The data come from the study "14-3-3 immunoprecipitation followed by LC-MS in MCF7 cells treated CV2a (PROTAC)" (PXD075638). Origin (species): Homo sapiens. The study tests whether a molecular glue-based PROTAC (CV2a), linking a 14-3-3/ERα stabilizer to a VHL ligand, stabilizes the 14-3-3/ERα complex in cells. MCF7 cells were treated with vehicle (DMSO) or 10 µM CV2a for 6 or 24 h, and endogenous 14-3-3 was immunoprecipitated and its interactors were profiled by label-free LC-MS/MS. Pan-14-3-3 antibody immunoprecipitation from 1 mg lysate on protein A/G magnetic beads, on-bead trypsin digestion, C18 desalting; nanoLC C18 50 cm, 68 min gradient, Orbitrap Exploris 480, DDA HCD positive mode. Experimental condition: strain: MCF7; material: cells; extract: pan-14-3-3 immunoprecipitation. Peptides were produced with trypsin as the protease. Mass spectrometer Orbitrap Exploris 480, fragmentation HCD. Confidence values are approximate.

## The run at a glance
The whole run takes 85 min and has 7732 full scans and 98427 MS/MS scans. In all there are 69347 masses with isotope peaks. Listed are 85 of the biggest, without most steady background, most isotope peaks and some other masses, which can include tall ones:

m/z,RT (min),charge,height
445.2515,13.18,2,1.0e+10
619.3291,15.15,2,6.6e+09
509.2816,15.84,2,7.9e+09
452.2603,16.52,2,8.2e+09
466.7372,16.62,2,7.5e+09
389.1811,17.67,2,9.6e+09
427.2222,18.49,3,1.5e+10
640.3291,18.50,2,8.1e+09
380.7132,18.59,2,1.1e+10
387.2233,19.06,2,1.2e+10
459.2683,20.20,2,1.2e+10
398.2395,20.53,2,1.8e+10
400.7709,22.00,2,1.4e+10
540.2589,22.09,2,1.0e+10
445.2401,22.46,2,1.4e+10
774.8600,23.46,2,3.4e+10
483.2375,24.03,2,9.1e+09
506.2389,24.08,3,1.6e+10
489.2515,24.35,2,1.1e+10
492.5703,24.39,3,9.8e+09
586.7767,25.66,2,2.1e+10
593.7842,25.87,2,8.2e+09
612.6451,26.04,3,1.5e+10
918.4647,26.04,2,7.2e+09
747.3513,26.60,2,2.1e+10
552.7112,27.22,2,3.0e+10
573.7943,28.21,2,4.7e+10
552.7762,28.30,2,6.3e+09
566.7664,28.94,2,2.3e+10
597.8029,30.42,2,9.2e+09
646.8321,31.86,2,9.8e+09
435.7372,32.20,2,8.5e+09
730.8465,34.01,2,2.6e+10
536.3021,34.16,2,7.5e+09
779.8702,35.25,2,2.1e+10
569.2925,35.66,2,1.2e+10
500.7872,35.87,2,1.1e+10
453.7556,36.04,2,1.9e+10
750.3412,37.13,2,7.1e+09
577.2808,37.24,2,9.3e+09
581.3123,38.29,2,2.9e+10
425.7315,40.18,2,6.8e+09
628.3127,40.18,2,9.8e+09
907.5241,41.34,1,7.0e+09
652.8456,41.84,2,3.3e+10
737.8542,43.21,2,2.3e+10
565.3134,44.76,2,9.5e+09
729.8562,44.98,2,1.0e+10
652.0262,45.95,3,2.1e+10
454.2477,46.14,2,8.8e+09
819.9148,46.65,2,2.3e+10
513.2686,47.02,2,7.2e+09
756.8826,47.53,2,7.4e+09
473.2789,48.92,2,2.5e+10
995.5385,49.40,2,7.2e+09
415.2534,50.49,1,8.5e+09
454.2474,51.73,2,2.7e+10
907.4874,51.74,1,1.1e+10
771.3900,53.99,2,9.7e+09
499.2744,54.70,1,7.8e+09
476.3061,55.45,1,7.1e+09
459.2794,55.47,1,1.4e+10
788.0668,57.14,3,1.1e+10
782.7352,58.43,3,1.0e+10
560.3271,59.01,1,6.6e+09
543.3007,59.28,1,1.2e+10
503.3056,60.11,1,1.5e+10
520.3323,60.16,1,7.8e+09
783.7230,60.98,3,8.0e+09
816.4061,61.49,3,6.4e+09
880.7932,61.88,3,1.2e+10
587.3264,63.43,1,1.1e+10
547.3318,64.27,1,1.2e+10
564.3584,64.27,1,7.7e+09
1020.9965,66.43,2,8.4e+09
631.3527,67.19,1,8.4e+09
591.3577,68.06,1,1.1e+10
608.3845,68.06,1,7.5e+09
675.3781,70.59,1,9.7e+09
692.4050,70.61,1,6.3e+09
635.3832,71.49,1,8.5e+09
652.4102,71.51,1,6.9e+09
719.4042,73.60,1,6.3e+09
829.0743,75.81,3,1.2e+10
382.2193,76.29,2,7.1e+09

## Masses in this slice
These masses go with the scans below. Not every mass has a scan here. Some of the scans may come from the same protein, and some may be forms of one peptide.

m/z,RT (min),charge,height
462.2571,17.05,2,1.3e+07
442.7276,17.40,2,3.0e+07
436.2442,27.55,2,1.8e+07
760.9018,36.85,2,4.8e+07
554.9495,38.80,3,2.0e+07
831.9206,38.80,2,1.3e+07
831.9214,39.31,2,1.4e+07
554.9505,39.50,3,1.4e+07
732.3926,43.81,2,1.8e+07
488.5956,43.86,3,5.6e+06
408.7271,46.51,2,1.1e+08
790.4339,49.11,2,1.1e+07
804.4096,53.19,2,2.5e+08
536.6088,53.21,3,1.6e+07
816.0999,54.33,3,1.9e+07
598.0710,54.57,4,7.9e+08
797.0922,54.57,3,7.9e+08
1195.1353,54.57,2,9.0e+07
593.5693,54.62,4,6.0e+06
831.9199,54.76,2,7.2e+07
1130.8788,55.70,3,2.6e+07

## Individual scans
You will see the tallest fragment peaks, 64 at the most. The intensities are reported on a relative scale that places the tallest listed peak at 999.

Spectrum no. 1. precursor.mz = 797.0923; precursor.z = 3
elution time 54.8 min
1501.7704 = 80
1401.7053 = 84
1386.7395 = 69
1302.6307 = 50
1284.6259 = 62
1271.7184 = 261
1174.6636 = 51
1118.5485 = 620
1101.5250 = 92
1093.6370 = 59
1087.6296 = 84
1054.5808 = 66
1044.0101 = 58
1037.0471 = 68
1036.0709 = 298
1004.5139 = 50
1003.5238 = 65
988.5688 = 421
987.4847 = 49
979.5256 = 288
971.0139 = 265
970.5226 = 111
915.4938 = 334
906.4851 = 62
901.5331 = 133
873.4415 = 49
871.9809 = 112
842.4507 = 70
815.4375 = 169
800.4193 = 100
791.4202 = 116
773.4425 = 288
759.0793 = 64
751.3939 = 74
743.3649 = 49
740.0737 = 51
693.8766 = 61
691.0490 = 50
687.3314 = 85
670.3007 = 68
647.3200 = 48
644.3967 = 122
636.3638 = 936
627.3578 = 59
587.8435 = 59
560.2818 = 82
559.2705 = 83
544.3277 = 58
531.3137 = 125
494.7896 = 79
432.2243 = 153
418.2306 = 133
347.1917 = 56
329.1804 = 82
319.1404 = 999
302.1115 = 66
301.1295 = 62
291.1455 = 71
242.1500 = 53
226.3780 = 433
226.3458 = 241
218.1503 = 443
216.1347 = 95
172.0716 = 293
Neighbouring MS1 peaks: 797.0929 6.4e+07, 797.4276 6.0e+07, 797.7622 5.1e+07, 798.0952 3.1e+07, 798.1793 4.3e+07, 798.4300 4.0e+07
Proposed peptide: NGFIQSLKDDPSVSKEILAEAK [99%]
Source protein: Immunoglobulin G-binding protein A (spa, P38507, Staphylococcus aureus), a common contaminant
Peak labels:
- 172.0716: b2
- 216.1347: int(SK)
- 218.1503: y2
- 242.1500: int(IQ)
- 291.1455: a3
- 301.1295: b3-H2O
- 302.1115: b3-NH3
- 319.1404: b3
- 329.1804: y3-H2O
- 347.1917: y3
- 418.2306: y4
- 432.2243: b4
- 494.7896: y9 2+
- 531.3137: y5
- 544.3277: y10 2+
- 560.2818: b5
- 587.8435: y11 2+
- 627.3578: y12-H2O 2+
- 636.3638: y12 2+
- 644.3967: y6
- 647.3200: b6
- 691.0490: y19 3+
- 693.8766: y13 2+
- 740.0737: y20 3+
- 743.3649: b7-NH3
- 751.3939: y14 2+
- 759.0793: y21 3+
- 773.4425: y7
- 791.4202: precursor-NH3 3+
- 815.4375: y15 2+
- 871.9809: y16 2+
- 873.4415: b16 2+
- 901.5331: y8
- 906.4851: y17-H2O 2+
- 915.4938: y17 2+
- 970.5226: y18-H2O 2+
- 971.0139: y18-NH3 2+
- 979.5256: y18 2+
- 988.5688: y9
- 1003.5238: b9
- 1036.0709: y19 2+
- 1087.6296: y10
- 1101.5250: b10-NH3
- 1118.5485: b10
- 1174.6636: y11
- 1271.7184: y12
- 1284.6259: b12-H2O
- 1302.6307: b12
- 1386.7395: y13
- 1401.7053: b13
- 1501.7704: y14

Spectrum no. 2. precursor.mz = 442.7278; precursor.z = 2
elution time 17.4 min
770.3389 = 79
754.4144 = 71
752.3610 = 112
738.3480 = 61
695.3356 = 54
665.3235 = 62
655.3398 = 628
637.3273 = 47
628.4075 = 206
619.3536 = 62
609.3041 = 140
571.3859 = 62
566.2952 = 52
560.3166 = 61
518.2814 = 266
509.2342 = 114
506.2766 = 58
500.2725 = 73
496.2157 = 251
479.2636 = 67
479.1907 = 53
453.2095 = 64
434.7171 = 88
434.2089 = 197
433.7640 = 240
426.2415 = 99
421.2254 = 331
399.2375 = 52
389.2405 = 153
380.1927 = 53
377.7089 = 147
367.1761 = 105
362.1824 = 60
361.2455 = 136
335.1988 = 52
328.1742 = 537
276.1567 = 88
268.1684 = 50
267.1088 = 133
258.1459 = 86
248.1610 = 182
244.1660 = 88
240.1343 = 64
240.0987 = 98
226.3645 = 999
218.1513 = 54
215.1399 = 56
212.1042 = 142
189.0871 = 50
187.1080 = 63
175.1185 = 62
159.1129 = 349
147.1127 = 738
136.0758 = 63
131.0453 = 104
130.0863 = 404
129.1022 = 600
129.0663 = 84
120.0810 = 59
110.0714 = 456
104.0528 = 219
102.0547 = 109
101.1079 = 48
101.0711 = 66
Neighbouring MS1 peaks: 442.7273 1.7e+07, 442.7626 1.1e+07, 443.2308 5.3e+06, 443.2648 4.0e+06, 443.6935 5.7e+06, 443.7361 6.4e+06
Proposed peptide: not identified

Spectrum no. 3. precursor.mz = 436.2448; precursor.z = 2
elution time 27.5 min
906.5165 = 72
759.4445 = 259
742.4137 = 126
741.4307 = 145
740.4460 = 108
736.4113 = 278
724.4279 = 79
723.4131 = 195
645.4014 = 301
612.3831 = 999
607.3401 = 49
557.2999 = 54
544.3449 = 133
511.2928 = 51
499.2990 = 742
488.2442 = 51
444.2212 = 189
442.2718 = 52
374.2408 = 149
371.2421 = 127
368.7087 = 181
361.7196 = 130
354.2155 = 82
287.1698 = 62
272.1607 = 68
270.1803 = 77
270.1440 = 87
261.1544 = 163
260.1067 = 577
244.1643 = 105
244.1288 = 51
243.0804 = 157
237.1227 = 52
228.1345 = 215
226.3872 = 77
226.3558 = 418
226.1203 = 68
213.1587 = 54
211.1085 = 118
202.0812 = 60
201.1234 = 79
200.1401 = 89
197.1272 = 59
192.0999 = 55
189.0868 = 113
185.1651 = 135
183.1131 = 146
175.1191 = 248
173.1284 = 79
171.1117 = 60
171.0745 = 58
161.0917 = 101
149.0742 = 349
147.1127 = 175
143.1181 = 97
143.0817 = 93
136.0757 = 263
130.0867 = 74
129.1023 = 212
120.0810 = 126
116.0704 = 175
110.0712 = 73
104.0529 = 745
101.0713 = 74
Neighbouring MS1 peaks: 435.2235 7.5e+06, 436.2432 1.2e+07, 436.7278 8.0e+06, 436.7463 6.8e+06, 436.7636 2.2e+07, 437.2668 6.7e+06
Proposed peptide: MQIGAPVR [99%]
Source protein: Polypeptide N-acetylgalactosaminyltransferase 3 (GALNT3, Q14435)
Peak labels:
- 101.0713: imm. Q
- 104.0529: imm. M
- 175.1191: y1
- 226.1203: int(GAP)
- 243.0804: b2-NH3
- 260.1067: b2
- 354.2155: y3-NH3
- 371.2421: y3
- 499.2990: y5
- 612.3831: y6
- 723.4131: y7-NH3
- 740.4460: y7

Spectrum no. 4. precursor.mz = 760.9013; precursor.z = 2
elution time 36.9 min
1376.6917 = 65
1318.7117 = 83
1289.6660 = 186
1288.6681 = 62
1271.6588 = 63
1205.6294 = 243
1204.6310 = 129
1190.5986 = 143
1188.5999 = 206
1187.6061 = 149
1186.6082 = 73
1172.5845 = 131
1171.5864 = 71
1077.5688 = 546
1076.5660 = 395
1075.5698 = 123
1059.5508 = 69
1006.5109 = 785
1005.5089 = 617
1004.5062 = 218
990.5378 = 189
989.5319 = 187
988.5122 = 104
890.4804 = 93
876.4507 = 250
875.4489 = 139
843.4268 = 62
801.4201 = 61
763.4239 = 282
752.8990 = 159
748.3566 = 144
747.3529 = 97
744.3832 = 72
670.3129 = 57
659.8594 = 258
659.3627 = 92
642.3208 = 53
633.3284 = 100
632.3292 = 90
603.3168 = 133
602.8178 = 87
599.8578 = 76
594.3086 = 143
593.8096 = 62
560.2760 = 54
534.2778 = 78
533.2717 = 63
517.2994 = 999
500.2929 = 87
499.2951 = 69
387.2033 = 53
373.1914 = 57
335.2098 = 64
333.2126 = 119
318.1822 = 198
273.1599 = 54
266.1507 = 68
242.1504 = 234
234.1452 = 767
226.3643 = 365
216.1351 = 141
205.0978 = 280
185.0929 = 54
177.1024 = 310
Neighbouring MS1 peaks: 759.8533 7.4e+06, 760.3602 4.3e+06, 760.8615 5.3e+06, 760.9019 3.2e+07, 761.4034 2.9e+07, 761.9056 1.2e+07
Proposed peptide: GFIQSLKDDPSVSK [99%]
Source protein: Immunoglobulin G-binding protein A (spa, P38507, Staphylococcus aureus), a common contaminant
Peak labels:
- 177.1024: a2
- 205.0978: b2
- 216.1351: y2-H2O
- 234.1452: y2
- 318.1822: b3
- 333.2126: y3
- 517.2994: y5
- 533.2717: b5
- 632.3292: y6
- 747.3529: y7
- 875.4489: y8
- 1004.5062: b9
- 1075.5698: y10
- 1186.6082: y11-NH3
- 1188.5999: b11

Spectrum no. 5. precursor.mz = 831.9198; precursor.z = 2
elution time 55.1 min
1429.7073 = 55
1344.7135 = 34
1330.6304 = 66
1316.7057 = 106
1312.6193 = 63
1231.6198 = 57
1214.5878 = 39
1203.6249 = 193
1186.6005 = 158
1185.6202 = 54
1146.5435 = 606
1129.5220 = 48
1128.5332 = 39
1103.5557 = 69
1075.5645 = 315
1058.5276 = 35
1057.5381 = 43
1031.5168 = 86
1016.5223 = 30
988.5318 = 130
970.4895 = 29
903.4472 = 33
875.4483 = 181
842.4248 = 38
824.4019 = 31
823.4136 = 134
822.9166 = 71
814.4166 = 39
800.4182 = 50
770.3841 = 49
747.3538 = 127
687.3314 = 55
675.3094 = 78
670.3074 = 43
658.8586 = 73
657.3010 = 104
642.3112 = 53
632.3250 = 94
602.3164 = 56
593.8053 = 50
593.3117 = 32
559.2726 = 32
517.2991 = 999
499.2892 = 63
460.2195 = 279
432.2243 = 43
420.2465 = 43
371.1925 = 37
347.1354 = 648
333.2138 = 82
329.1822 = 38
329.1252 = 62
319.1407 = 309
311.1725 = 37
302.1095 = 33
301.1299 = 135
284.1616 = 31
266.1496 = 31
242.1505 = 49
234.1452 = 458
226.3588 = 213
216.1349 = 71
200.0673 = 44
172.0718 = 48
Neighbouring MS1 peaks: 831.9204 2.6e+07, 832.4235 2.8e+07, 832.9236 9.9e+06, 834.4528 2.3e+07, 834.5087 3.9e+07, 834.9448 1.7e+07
Compared with scan 4, the neutral mass is about 142.04 Da heavier. Shared peaks include scan 4's y2, y3, y5, y6, y7, y8 and y10. Moved by the same mass: that scan's b2 to 347.1354 (b3 here), b3 to 460.2195 (b4 here), b5 to 675.3094 (b6 here), b9 to 1146.5435 (b10 here), b11 to 1330.6304 (b12 here).
Proposed peptide: (fo)-NGFIQSLKDDPSVSK [85%]
Source protein: Immunoglobulin G-binding protein A (spa, P38507, Staphylococcus aureus), a common contaminant
Peak labels:
- 172.0718: a2
- 200.0673: b2
- 216.1349: y2-H2O
- 234.1452: y2
- 242.1505: int(IQ)
- 266.1496: int(PSV-H2O)
- 284.1616: int(PSV)
- 311.1725: int(IQS-H2O)
- 319.1407: a3
- 329.1252: b3-H2O
- 329.1822: int(IQS)
- 333.2138: y3
- 347.1354: b3
- 371.1925: int(PSVS)
- 420.2465: y4
- 432.2243: a4
- 460.2195: b4
- 499.2892: y5-H2O
- 517.2991: y5
- 593.3117: y11-H2O 2+
- 593.8053: y11-NH3 2+
- 602.3164: y11 2+
- 632.3250: y6
- 657.3010: b6-H2O
- 658.8586: y12 2+
- 675.3094: b6
- 747.3538: y7
- 770.3841: b7-H2O
- 822.9166: precursor-H2O 2+
- 823.4136: precursor-NH3 2+
- 875.4483: y8
- 988.5318: y9
- 1031.5168: b9
- 1075.5645: y10
- 1128.5332: b10-H2O
- 1129.5220: b10-NH3
- 1146.5435: b10
- 1185.6202: y11-H2O
- 1186.6005: y11-NH3
- 1203.6249: y11
- 1312.6193: b12-H2O
- 1316.7057: y12
- 1330.6304: b12
- 1429.7073: b13

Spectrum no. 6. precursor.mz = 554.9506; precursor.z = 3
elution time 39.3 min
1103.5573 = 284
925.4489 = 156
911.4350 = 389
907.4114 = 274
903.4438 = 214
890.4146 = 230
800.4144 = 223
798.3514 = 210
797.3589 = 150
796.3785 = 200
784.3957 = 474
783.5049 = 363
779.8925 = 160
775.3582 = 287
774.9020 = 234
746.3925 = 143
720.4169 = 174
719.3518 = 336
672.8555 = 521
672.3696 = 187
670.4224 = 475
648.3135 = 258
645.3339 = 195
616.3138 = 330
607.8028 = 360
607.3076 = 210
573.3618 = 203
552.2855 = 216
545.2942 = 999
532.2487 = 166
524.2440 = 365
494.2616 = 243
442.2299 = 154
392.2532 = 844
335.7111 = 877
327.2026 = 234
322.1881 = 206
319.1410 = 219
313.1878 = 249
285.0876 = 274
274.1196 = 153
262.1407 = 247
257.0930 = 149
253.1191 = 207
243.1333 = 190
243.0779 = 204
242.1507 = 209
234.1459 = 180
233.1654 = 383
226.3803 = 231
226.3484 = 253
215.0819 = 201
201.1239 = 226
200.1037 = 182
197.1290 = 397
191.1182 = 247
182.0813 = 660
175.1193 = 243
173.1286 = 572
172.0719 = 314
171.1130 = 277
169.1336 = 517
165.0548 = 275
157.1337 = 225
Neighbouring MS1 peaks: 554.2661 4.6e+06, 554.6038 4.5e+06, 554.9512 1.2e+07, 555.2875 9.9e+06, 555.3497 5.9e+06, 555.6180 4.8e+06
Proposed peptide: NGFIQSLKDDPSVS(fo)K [45%]; or NGFIQSLKDDPS(fo)VSK [40%]
Source protein: Immunoglobulin G-binding protein A (spa, P38507, Staphylococcus aureus), a common contaminant
Peak labels (first sequence):
- 172.0719: b2
- 262.1407: y2
- 319.1410: b3
- 545.2942: y5
- 552.2855: y10 2+
- 607.3076: y11-H2O 2+
- 607.8028: y11-NH3 2+
- 616.3138: y11 2+
- 672.8555: y12 2+
- 746.3925: y13 2+
- 774.9020: y14 2+
- 903.4438: y8
- 1103.5573: y10

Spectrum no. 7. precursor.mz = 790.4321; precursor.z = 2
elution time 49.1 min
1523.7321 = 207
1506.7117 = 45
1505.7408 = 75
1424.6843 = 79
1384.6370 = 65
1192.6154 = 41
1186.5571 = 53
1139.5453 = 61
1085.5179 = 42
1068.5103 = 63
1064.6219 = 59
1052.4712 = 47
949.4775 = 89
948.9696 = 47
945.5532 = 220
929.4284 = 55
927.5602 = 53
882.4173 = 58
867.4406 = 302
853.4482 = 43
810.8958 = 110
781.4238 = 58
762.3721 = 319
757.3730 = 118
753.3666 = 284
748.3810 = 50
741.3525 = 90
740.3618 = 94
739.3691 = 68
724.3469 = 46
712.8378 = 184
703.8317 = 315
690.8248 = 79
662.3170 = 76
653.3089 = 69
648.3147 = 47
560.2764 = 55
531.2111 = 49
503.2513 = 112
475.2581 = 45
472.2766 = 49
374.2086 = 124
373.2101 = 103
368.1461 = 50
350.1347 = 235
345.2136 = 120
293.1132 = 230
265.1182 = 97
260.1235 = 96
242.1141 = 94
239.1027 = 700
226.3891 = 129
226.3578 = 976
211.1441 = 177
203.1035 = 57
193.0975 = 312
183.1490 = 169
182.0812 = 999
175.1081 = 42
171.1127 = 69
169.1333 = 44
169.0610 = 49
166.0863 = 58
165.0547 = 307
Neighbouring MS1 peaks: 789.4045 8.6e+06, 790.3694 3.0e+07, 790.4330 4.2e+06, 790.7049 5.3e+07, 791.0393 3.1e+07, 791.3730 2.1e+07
Proposed peptide: ELC(cam)LHAAQGLVQLK [90%]
Source protein: Polypeptide N-acetylgalactosaminyltransferase 3 (GALNT3, Q14435)
Peak labels:
- 653.3089: b5
- 724.3469: b6
- 781.4238: precursor-H2O 2+
- 927.5602: y9
- 1064.6219: y10
- 1192.6154: b11

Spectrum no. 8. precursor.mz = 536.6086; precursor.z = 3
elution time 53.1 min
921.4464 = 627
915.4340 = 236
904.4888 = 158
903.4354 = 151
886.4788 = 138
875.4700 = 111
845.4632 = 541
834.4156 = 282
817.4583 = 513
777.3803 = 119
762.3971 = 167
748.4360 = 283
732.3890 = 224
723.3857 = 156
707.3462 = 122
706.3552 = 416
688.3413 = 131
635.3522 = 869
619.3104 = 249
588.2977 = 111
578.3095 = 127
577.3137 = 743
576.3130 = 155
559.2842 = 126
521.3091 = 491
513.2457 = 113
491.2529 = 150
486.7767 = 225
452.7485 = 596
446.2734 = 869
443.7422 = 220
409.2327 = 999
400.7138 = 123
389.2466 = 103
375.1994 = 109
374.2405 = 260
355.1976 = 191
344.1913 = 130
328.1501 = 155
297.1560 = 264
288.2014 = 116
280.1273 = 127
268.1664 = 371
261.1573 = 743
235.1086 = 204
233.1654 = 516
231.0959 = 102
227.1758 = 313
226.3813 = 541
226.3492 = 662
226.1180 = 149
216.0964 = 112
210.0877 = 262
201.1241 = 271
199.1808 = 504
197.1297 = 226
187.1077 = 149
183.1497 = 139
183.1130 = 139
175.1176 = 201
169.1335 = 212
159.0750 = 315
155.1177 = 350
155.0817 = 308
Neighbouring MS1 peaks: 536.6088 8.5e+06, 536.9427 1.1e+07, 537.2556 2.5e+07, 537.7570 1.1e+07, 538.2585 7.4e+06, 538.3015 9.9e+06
Proposed peptide: FITEPVSGAEMGTLR [99%]
Source protein: Cingulin (CGN, Q9P2M7)
Peak labels:
- 175.1176: y1
- 216.0964: int(SGA)
- 233.1654: a2
- 261.1573: b2
- 288.2014: y2
- 328.1501: int(TEP)
- 344.1913: b3-H2O
- 389.2466: y3
- 446.2734: y4
- 491.2529: b4
- 559.2842: y11 2+
- 577.3137: y5
- 588.2977: b5
- 688.3413: y6-H2O
- 706.3552: y6
- 777.3803: y7
- 834.4156: y8
- 903.4354: y9-H2O
- 921.4464: y9

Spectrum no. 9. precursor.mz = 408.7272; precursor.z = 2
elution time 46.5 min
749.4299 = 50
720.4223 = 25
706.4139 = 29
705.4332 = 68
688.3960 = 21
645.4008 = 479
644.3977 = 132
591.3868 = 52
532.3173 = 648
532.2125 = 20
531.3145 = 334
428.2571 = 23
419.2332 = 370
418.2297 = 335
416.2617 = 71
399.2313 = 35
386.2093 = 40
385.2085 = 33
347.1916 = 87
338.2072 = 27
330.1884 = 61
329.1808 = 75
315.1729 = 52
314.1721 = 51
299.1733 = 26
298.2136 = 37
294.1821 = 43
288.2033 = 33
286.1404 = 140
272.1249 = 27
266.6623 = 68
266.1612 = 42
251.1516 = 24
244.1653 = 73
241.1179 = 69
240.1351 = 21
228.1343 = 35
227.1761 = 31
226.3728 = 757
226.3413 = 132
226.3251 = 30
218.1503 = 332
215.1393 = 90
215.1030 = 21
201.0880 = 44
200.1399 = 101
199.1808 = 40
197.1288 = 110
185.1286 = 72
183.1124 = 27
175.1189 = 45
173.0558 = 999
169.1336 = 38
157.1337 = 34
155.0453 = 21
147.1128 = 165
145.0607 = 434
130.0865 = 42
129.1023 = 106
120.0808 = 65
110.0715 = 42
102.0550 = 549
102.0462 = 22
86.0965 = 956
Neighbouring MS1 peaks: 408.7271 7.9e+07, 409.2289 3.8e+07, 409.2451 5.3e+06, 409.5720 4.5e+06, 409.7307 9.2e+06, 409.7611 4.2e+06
Proposed peptide: (carb)-ELLAEAK [45%]; or (carb)-EILAEAK [45%]
Source protein: Immunoglobulin G-binding protein A (spa, P38507, Staphylococcus aureus) (or a close relative), a common contaminant
Peak labels (first sequence):
- 86.0965: imm. L/I
- 102.0550: imm. E
- 129.1023: y1-H2O
- 130.0865: y1-NH3
- 145.0607: a1
- 147.1128: y1
- 157.1337: int(LA-CO)
- 173.0558: b1
- 185.1286: int(LA)
- 199.1808: int(LL-CO)
- 200.1399: y2-H2O
- 201.0880: int(AE)
- 218.1503: y2
- 227.1761: int(LL)
- 266.1612: y5 2+
- 272.1249: int(AEA)
- 286.1404: b2
- 298.2136: int(LLA)
- 314.1721: int(LAE)
- 329.1808: y3-H2O
- 347.1916: y3
- 385.2085: int(LAEA)
- 418.2297: y4
- 531.3145: y5
- 644.3977: y6

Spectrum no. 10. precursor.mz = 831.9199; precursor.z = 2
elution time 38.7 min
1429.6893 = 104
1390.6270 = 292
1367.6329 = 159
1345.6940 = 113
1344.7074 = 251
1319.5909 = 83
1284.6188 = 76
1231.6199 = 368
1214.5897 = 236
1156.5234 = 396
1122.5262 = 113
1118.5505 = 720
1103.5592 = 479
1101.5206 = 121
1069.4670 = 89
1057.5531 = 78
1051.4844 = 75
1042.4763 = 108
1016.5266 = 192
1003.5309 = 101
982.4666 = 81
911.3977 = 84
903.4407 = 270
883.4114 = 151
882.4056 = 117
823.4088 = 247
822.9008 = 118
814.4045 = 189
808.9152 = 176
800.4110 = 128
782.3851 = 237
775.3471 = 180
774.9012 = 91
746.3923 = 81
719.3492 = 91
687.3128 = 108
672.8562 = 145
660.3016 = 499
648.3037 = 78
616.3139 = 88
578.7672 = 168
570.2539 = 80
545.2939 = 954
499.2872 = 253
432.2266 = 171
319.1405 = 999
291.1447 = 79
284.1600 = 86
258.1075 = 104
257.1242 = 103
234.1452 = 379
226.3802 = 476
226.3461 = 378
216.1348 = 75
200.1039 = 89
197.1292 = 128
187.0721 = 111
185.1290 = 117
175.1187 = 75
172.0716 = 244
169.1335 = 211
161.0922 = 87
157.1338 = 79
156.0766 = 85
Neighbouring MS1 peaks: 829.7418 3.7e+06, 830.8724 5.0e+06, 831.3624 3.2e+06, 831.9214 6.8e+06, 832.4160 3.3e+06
Compared with scan 1, this peptide measures about 726.43 Da lighter. Shared peaks include scan 1's b2, b3, b4, b9 and b10. Shifted by that mass, divided by the ion's charge: that scan's y12 to 545.2939 (y5 here), y14 to 775.3471 (y7 here), y18 2+ to 616.3139 (y11 2+ here), y19 2+ to 672.8562 (y12 2+ here).
Proposed peptide: NGFIQSLKDDPS(fo)VSK [85%]
Source protein: Immunoglobulin G-binding protein A (spa, P38507, Staphylococcus aureus), a common contaminant
Peak labels:
- 172.0716: b2
- 216.1348: y2-H2O
- 234.1452: y2
- 291.1447: a3
- 319.1405: b3
- 432.2266: b4
- 545.2939: y5
- 616.3139: y11 2+
- 672.8562: y12 2+
- 746.3923: y13 2+
- 774.9012: y14 2+
- 775.3471: y7
- 823.4088: precursor-NH3 2+
- 903.4407: y8
- 1003.5309: b9
- 1016.5266: y9
- 1101.5206: b10-NH3
- 1103.5592: y10
- 1118.5505: b10
- 1214.5897: y11-NH3
- 1231.6199: y11
- 1344.7074: y12
- 1429.6893: b13

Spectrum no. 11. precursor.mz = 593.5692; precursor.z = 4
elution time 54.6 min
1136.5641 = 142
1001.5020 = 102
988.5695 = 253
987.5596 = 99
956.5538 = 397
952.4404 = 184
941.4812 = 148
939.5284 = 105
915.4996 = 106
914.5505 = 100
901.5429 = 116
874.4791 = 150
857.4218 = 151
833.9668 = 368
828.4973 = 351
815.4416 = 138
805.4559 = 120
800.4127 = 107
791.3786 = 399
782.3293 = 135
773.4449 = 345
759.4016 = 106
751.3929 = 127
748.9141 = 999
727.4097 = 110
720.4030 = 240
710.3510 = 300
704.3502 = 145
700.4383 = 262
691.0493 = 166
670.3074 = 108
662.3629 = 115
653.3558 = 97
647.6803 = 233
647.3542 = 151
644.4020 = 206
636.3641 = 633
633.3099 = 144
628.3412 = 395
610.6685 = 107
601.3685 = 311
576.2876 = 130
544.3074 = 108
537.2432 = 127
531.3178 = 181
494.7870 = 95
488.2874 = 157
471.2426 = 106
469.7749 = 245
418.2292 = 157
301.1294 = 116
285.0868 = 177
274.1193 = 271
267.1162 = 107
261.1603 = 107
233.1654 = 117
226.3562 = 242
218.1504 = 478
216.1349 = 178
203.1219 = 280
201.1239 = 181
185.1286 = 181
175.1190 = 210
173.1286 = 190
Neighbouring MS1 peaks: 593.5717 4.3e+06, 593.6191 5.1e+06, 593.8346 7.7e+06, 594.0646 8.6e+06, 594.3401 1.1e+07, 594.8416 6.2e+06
Proposed peptide: not identified

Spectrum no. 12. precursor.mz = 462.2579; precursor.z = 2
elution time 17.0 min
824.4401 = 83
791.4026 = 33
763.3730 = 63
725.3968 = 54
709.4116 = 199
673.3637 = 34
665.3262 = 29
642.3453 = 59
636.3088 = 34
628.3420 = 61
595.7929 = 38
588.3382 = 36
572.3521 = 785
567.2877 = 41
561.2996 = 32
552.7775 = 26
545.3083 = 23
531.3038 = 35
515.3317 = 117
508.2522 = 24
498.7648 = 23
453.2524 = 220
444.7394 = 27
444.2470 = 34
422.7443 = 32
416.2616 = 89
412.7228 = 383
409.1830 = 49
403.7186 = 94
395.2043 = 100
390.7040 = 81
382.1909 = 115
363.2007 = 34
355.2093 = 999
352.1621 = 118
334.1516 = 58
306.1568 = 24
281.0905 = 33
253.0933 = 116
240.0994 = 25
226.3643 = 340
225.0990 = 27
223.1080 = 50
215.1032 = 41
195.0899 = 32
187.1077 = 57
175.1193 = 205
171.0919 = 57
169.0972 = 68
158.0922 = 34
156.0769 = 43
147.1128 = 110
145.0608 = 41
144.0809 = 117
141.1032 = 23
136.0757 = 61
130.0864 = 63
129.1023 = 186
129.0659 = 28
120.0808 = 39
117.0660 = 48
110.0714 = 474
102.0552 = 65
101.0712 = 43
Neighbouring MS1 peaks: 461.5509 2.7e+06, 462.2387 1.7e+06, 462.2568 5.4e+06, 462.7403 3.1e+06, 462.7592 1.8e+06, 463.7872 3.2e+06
Proposed peptide: VDHGVQIR [99%]
Source protein: Cingulin (CGN, Q9P2M7)
Peak labels:
- 101.0712: imm. Q
- 110.0714: imm. H
- 158.0922: y1-NH3
- 175.1193: y1
- 187.1077: a2
- 195.0899: int(HG)
- 215.1032: b2
- 225.0990: int(DH-CO)
- 253.0933: int(DH)
- 334.1516: b3-H2O
- 352.1621: b3
- 355.2093: y6 2+
- 403.7186: y7-H2O 2+
- 409.1830: b4
- 412.7228: y7 2+
- 416.2616: y3
- 453.2524: precursor-H2O 2+
- 508.2522: b5
- 515.3317: y4
- 572.3521: y5
- 636.3088: b6
- 709.4116: y6
- 824.4401: y7

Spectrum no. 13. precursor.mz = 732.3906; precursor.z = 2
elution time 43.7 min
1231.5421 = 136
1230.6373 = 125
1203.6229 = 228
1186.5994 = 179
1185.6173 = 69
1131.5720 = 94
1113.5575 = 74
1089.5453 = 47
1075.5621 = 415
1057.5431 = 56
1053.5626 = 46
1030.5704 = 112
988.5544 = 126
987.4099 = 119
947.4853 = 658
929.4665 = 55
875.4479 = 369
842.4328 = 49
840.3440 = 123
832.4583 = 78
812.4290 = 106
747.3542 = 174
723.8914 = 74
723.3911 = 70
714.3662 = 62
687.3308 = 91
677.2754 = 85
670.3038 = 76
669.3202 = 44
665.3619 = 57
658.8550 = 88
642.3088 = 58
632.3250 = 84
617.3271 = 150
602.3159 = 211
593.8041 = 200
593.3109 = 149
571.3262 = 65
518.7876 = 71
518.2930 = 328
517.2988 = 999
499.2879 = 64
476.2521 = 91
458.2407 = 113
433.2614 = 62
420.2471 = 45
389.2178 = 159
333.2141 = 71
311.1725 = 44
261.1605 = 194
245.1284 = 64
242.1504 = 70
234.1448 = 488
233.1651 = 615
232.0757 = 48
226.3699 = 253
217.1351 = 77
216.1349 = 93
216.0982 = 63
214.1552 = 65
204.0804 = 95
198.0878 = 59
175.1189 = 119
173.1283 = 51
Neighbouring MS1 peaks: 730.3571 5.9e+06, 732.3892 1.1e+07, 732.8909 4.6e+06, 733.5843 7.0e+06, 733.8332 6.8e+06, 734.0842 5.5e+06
Relative to scan 4, this peptide measures about 57.02 Da lighter. The peaks in common include that scan's y2, y3, y5, y6, y7, y8 and y10. Moved by the same mass: that scan's b3 to 261.1605 (b2 here), b5 to 476.2521 (b4 here), b9 to 947.4853 (b8 here), b11 to 1131.5720 (b10 here).
Proposed peptide: FIQSLKDDPSVSK [99%]
Source protein: Immunoglobulin G-binding protein A (spa, P38507, Staphylococcus aureus), a common contaminant
Peak labels:
- 198.0878: int(QS-H2O)
- 214.1552: int(IQ-CO)
- 216.0982: int(QS)
- 216.1349: y2-H2O
- 233.1651: a2
- 234.1448: y2
- 242.1504: int(IQ)
- 261.1605: b2
- 333.2141: y3
- 389.2178: b3
- 420.2471: y4
- 458.2407: b4-H2O
- 476.2521: b4
- 499.2879: y5-H2O
- 517.2988: y5
- 571.3262: b5-H2O
- 593.3109: y11-H2O 2+
- 593.8041: y11-NH3 2+
- 602.3159: y11 2+
- 632.3250: y6
- 658.8550: y12 2+
- 723.3911: precursor-H2O 2+
- 723.8914: precursor-H2O 2+ M+1
- 747.3542: y7
- 832.4583: b7
- 875.4479: y8
- 929.4665: b8-H2O
- 947.4853: b8
- 1075.5621: y10
- 1113.5575: b10-H2O
- 1131.5720: b10
- 1185.6173: y11-H2O
- 1186.5994: y11-NH3
- 1203.6229: y11
- 1230.6373: b11

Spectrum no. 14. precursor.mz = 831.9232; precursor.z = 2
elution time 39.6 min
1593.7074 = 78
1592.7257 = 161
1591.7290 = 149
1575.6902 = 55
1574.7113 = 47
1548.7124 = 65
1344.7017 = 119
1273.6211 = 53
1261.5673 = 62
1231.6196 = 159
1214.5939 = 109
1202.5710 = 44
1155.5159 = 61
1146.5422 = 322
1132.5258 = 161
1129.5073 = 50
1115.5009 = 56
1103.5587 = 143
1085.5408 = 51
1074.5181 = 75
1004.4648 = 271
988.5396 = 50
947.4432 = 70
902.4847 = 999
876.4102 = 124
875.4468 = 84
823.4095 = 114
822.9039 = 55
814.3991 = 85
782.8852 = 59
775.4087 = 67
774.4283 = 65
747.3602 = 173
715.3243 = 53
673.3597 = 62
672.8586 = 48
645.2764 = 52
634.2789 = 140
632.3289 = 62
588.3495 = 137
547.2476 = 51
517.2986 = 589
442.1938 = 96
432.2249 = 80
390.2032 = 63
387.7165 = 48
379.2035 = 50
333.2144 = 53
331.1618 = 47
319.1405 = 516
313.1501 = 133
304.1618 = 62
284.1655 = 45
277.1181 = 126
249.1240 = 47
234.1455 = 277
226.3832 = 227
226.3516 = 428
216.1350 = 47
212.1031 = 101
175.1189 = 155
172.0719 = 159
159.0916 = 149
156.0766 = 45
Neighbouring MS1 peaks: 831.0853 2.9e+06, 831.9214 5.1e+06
Same precursor as scan 10. A modification may sit on another residue here, which would move the fragments between the two sites. The peaks in common include scan 10's b2, b3, b4, y2, y10, y11, y12 and y12 2+.
Proposed peptide: NGFIQS(fo)LKDDPSVSK [90%]
Source protein: Immunoglobulin G-binding protein A (spa, P38507, Staphylococcus aureus), a common contaminant
Peak labels:
- 172.0719: b2
- 216.1350: y2-H2O
- 234.1455: y2
- 319.1405: b3
- 333.2144: y3
- 432.2249: b4
- 517.2986: y5
- 632.3289: y6
- 672.8586: y12 2+
- 673.3597: y12 2+ M+1
- 747.3602: y7
- 823.4095: precursor-NH3 2+
- 875.4468: y8
- 988.5396: y9
- 1085.5408: y10-H2O
- 1103.5587: y10
- 1146.5422: b10
- 1214.5939: y11-NH3
- 1231.6196: y11
- 1344.7017: y12

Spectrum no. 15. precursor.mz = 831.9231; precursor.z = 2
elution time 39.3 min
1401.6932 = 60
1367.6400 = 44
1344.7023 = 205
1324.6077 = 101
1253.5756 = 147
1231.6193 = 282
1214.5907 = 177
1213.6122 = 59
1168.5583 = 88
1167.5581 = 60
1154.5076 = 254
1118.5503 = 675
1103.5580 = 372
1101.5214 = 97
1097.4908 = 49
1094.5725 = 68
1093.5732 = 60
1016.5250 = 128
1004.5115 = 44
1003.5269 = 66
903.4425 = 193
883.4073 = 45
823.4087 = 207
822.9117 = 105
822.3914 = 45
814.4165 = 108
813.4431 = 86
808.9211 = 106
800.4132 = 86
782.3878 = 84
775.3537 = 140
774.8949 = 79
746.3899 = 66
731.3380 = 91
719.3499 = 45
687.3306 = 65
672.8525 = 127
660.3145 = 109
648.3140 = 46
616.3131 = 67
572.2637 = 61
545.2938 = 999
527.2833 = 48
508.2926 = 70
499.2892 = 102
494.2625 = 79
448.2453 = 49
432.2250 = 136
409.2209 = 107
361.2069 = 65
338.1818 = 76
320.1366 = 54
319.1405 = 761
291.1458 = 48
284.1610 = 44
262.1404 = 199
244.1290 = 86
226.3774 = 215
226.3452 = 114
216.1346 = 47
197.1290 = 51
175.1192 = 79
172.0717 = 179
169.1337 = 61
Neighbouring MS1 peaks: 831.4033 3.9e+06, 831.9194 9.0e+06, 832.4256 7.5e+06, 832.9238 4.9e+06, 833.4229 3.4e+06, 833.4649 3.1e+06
The same precursor as scan 14 and at about the same time. A modification may sit on another residue here, which would move the fragments between the two sites. Recurring here: scan 14's b2, b3, b4, y10, y11, y12 and y12 2+.
Proposed peptide: NGFIQSLKDDPSVS(fo)K [90%]
Source protein: Immunoglobulin G-binding protein A (spa, P38507, Staphylococcus aureus), a common contaminant
Peak labels:
- 172.0717: b2
- 244.1290: y2-H2O
- 262.1404: y2
- 284.1610: int(PSV)
- 291.1458: a3
- 319.1405: b3
- 361.2069: y3
- 432.2250: b4
- 448.2453: y4
- 527.2833: y5-H2O
- 545.2938: y5
- 616.3131: y11 2+
- 660.3145: y6
- 672.8525: y12 2+
- 746.3899: y13 2+
- 774.8949: y14 2+
- 775.3537: y7
- 822.9117: precursor-H2O 2+
- 823.4087: precursor-NH3 2+
- 903.4425: y8
- 1003.5269: b9
- 1016.5250: y9
- 1101.5214: b10-NH3
- 1103.5580: y10
- 1118.5503: b10
- 1213.6122: y11-H2O
- 1214.5907: y11-NH3
- 1231.6193: y11
- 1344.7023: y12
- 1401.6932: b13

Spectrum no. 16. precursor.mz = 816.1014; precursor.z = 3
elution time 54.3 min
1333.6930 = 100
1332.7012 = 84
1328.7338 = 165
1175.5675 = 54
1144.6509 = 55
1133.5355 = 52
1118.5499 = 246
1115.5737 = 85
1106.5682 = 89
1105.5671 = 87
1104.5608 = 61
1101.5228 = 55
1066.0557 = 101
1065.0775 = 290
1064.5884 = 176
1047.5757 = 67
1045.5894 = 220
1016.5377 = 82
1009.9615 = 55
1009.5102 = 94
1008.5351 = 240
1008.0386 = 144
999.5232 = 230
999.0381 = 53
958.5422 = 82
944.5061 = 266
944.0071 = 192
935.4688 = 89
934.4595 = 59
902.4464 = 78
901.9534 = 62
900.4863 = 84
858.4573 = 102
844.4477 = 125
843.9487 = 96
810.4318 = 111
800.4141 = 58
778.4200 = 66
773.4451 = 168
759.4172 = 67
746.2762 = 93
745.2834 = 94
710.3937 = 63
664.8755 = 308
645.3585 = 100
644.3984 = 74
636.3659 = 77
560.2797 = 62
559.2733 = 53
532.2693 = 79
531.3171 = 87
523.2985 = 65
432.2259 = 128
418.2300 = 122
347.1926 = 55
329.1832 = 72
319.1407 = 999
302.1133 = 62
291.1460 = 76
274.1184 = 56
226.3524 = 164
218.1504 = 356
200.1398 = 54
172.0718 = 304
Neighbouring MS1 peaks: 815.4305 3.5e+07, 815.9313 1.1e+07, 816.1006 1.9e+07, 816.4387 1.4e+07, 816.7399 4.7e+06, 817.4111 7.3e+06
Relative to scan 1, the neutral mass is about 57.03 Da heavier. Recurring here: scan 1's b5, b10, y2, y3, y4, y5, y6 and y7. Shifted by that mass, divided by the ion's charge: scan 1's b16 2+ to 901.9534, y9 to 1045.5894, y9 2+ to 523.2985, y10 to 1144.6509, y12 to 1328.7338.
Proposed peptide: NGFIQSLKDDPSVSK(cam)EILAEAK [75%]
Source protein: Immunoglobulin G-binding protein A (spa, P38507, Staphylococcus aureus), a common contaminant, if the peptide is right
Peak labels:
- 172.0718: b2
- 200.1398: y2-H2O
- 218.1504: y2
- 291.1460: a3
- 302.1133: b3-NH3
- 319.1407: b3
- 329.1832: y3-H2O
- 347.1926: y3
- 418.2300: y4
- 432.2259: b4
- 523.2985: y9 2+
- 531.3171: y5
- 560.2797: b5
- 644.3984: y6
- 664.8755: y12 2+
- 773.4451: y7
- 810.4318: precursor-NH3 3+
- 843.9487: y15 2+
- 844.4477: y15 2+ M+1
- 900.4863: y16 2+
- 901.9534: b16 2+
- 944.0071: y17 2+
- 944.5061: y17 2+ M+1
- 999.0381: y18-H2O 2+
- 999.5232: y18-NH3 2+
- 1008.0386: y18 2+
- 1008.5351: y18 2+ M+1
- 1045.5894: y9
- 1064.5884: y19 2+
- 1101.5228: b10-NH3
- 1106.5682: b20-NH3 2+
- 1118.5499: b10
- 1144.6509: y10
- 1328.7338: y12

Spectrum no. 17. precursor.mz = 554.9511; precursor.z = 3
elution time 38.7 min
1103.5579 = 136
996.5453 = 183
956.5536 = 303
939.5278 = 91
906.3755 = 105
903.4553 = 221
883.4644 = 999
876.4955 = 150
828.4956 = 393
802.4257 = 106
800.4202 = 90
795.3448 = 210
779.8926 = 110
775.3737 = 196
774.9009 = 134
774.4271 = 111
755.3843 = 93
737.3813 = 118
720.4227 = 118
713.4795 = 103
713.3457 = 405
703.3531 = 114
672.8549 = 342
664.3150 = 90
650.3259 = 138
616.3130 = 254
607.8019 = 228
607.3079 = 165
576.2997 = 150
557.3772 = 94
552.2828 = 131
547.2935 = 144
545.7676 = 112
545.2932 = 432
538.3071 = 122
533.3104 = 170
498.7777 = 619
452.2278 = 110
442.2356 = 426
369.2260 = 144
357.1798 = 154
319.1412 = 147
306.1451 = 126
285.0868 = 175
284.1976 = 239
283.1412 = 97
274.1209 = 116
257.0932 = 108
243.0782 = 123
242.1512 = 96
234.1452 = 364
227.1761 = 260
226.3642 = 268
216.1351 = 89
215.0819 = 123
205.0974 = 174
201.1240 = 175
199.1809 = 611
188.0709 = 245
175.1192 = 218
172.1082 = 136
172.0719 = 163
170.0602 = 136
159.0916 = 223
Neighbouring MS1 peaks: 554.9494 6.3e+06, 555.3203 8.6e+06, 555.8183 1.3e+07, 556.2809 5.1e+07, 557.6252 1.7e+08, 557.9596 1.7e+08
Same neutral mass as scan 15, in a different charge state. A modification may sit on another residue here, which would move the fragments between the two sites. Recurring here: that scan's b2, b3, y5, y10, y11 2+, y12 2+ and y14 2+.
Proposed peptide: NGFIQSLKDDPS(fo)VSK [85%]
Source protein: Immunoglobulin G-binding protein A (spa, P38507, Staphylococcus aureus), a common contaminant
Peak labels:
- 172.0719: b2
- 216.1351: y2-H2O
- 234.1452: y2
- 319.1412: b3
- 452.2278: y8 2+
- 545.2932: y5
- 552.2828: y10 2+
- 607.3079: y11-H2O 2+
- 607.8019: y11-NH3 2+
- 616.3130: y11 2+
- 672.8549: y12 2+
- 737.3813: y13-H2O 2+
- 774.9009: y14 2+
- 1103.5579: y10

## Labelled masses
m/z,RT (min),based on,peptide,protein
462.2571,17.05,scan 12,VDHGVQIR,CGN
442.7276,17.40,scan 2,unassigned,-
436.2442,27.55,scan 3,MQIGAPVR,GALNT3
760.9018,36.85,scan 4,GFIQSLKDDPSVSK,"spa of Staphylococcus aureus, a contaminant"
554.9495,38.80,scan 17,NGFIQSLKDDPS(fo)VSK,"spa of Staphylococcus aureus, a contaminant"
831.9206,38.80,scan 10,NGFIQSLKDDPS(fo)VSK,"spa of Staphylococcus aureus, a contaminant"
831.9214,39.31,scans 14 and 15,NGFIQSLKDDPSVS(fo)K,"spa of Staphylococcus aureus, a contaminant"
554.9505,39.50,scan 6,NGFIQSLKDDPSVS(fo)K (site uncertain),"spa of Staphylococcus aureus, a contaminant"
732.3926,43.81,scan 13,FIQSLKDDPSVSK,"spa of Staphylococcus aureus, a contaminant"
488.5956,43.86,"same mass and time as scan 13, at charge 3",FIQSLKDDPSVSK,"spa of Staphylococcus aureus, a contaminant"
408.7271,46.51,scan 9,(carb)-ELLAEAK (I or L uncertain),"spa of Staphylococcus aureus (or a close relative), a contaminant"
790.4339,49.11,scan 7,ELC(cam)LHAAQGLVQLK,GALNT3
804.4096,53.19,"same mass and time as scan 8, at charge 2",FITEPVSGAEMGTLR,CGN
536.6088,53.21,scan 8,FITEPVSGAEMGTLR,CGN
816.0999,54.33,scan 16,NGFIQSLKDDPSVSK(cam)EILAEAK (uncertain),"spa of Staphylococcus aureus, a contaminant, if the peptide is right"
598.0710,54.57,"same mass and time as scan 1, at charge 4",NGFIQSLKDDPSVSKEILAEAK,"spa of Staphylococcus aureus, a contaminant"
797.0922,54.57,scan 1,NGFIQSLKDDPSVSKEILAEAK,"spa of Staphylococcus aureus, a contaminant"
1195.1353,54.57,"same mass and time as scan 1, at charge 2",NGFIQSLKDDPSVSKEILAEAK,"spa of Staphylococcus aureus, a contaminant"
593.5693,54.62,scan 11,unassigned,-
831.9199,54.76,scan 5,(fo)-NGFIQSLKDDPSVSK,"spa of Staphylococcus aureus, a contaminant"
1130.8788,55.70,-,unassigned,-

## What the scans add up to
- Scans 1, 4, 5, 6, 9, 10, 13, 14, 15 and 17: 5 peptides of Immunoglobulin G-binding protein A (spa, P38507, Staphylococcus aureus), a common contaminant. These scans cover residues 297-318 of its 508 residues. 1 of the peptides could also come from a close relative. Scan 16 may belong here too.
- Scans 3 and 7: 2 peptides of Polypeptide N-acetylgalactosaminyltransferase 3 (GALNT3, Q14435). These scans cover residues 80-87 and 559-572 of its 633 residues.
- Scans 8 and 12: 2 peptides of Cingulin (CGN, Q9P2M7). These scans cover residues 14-36 of its 1203 residues.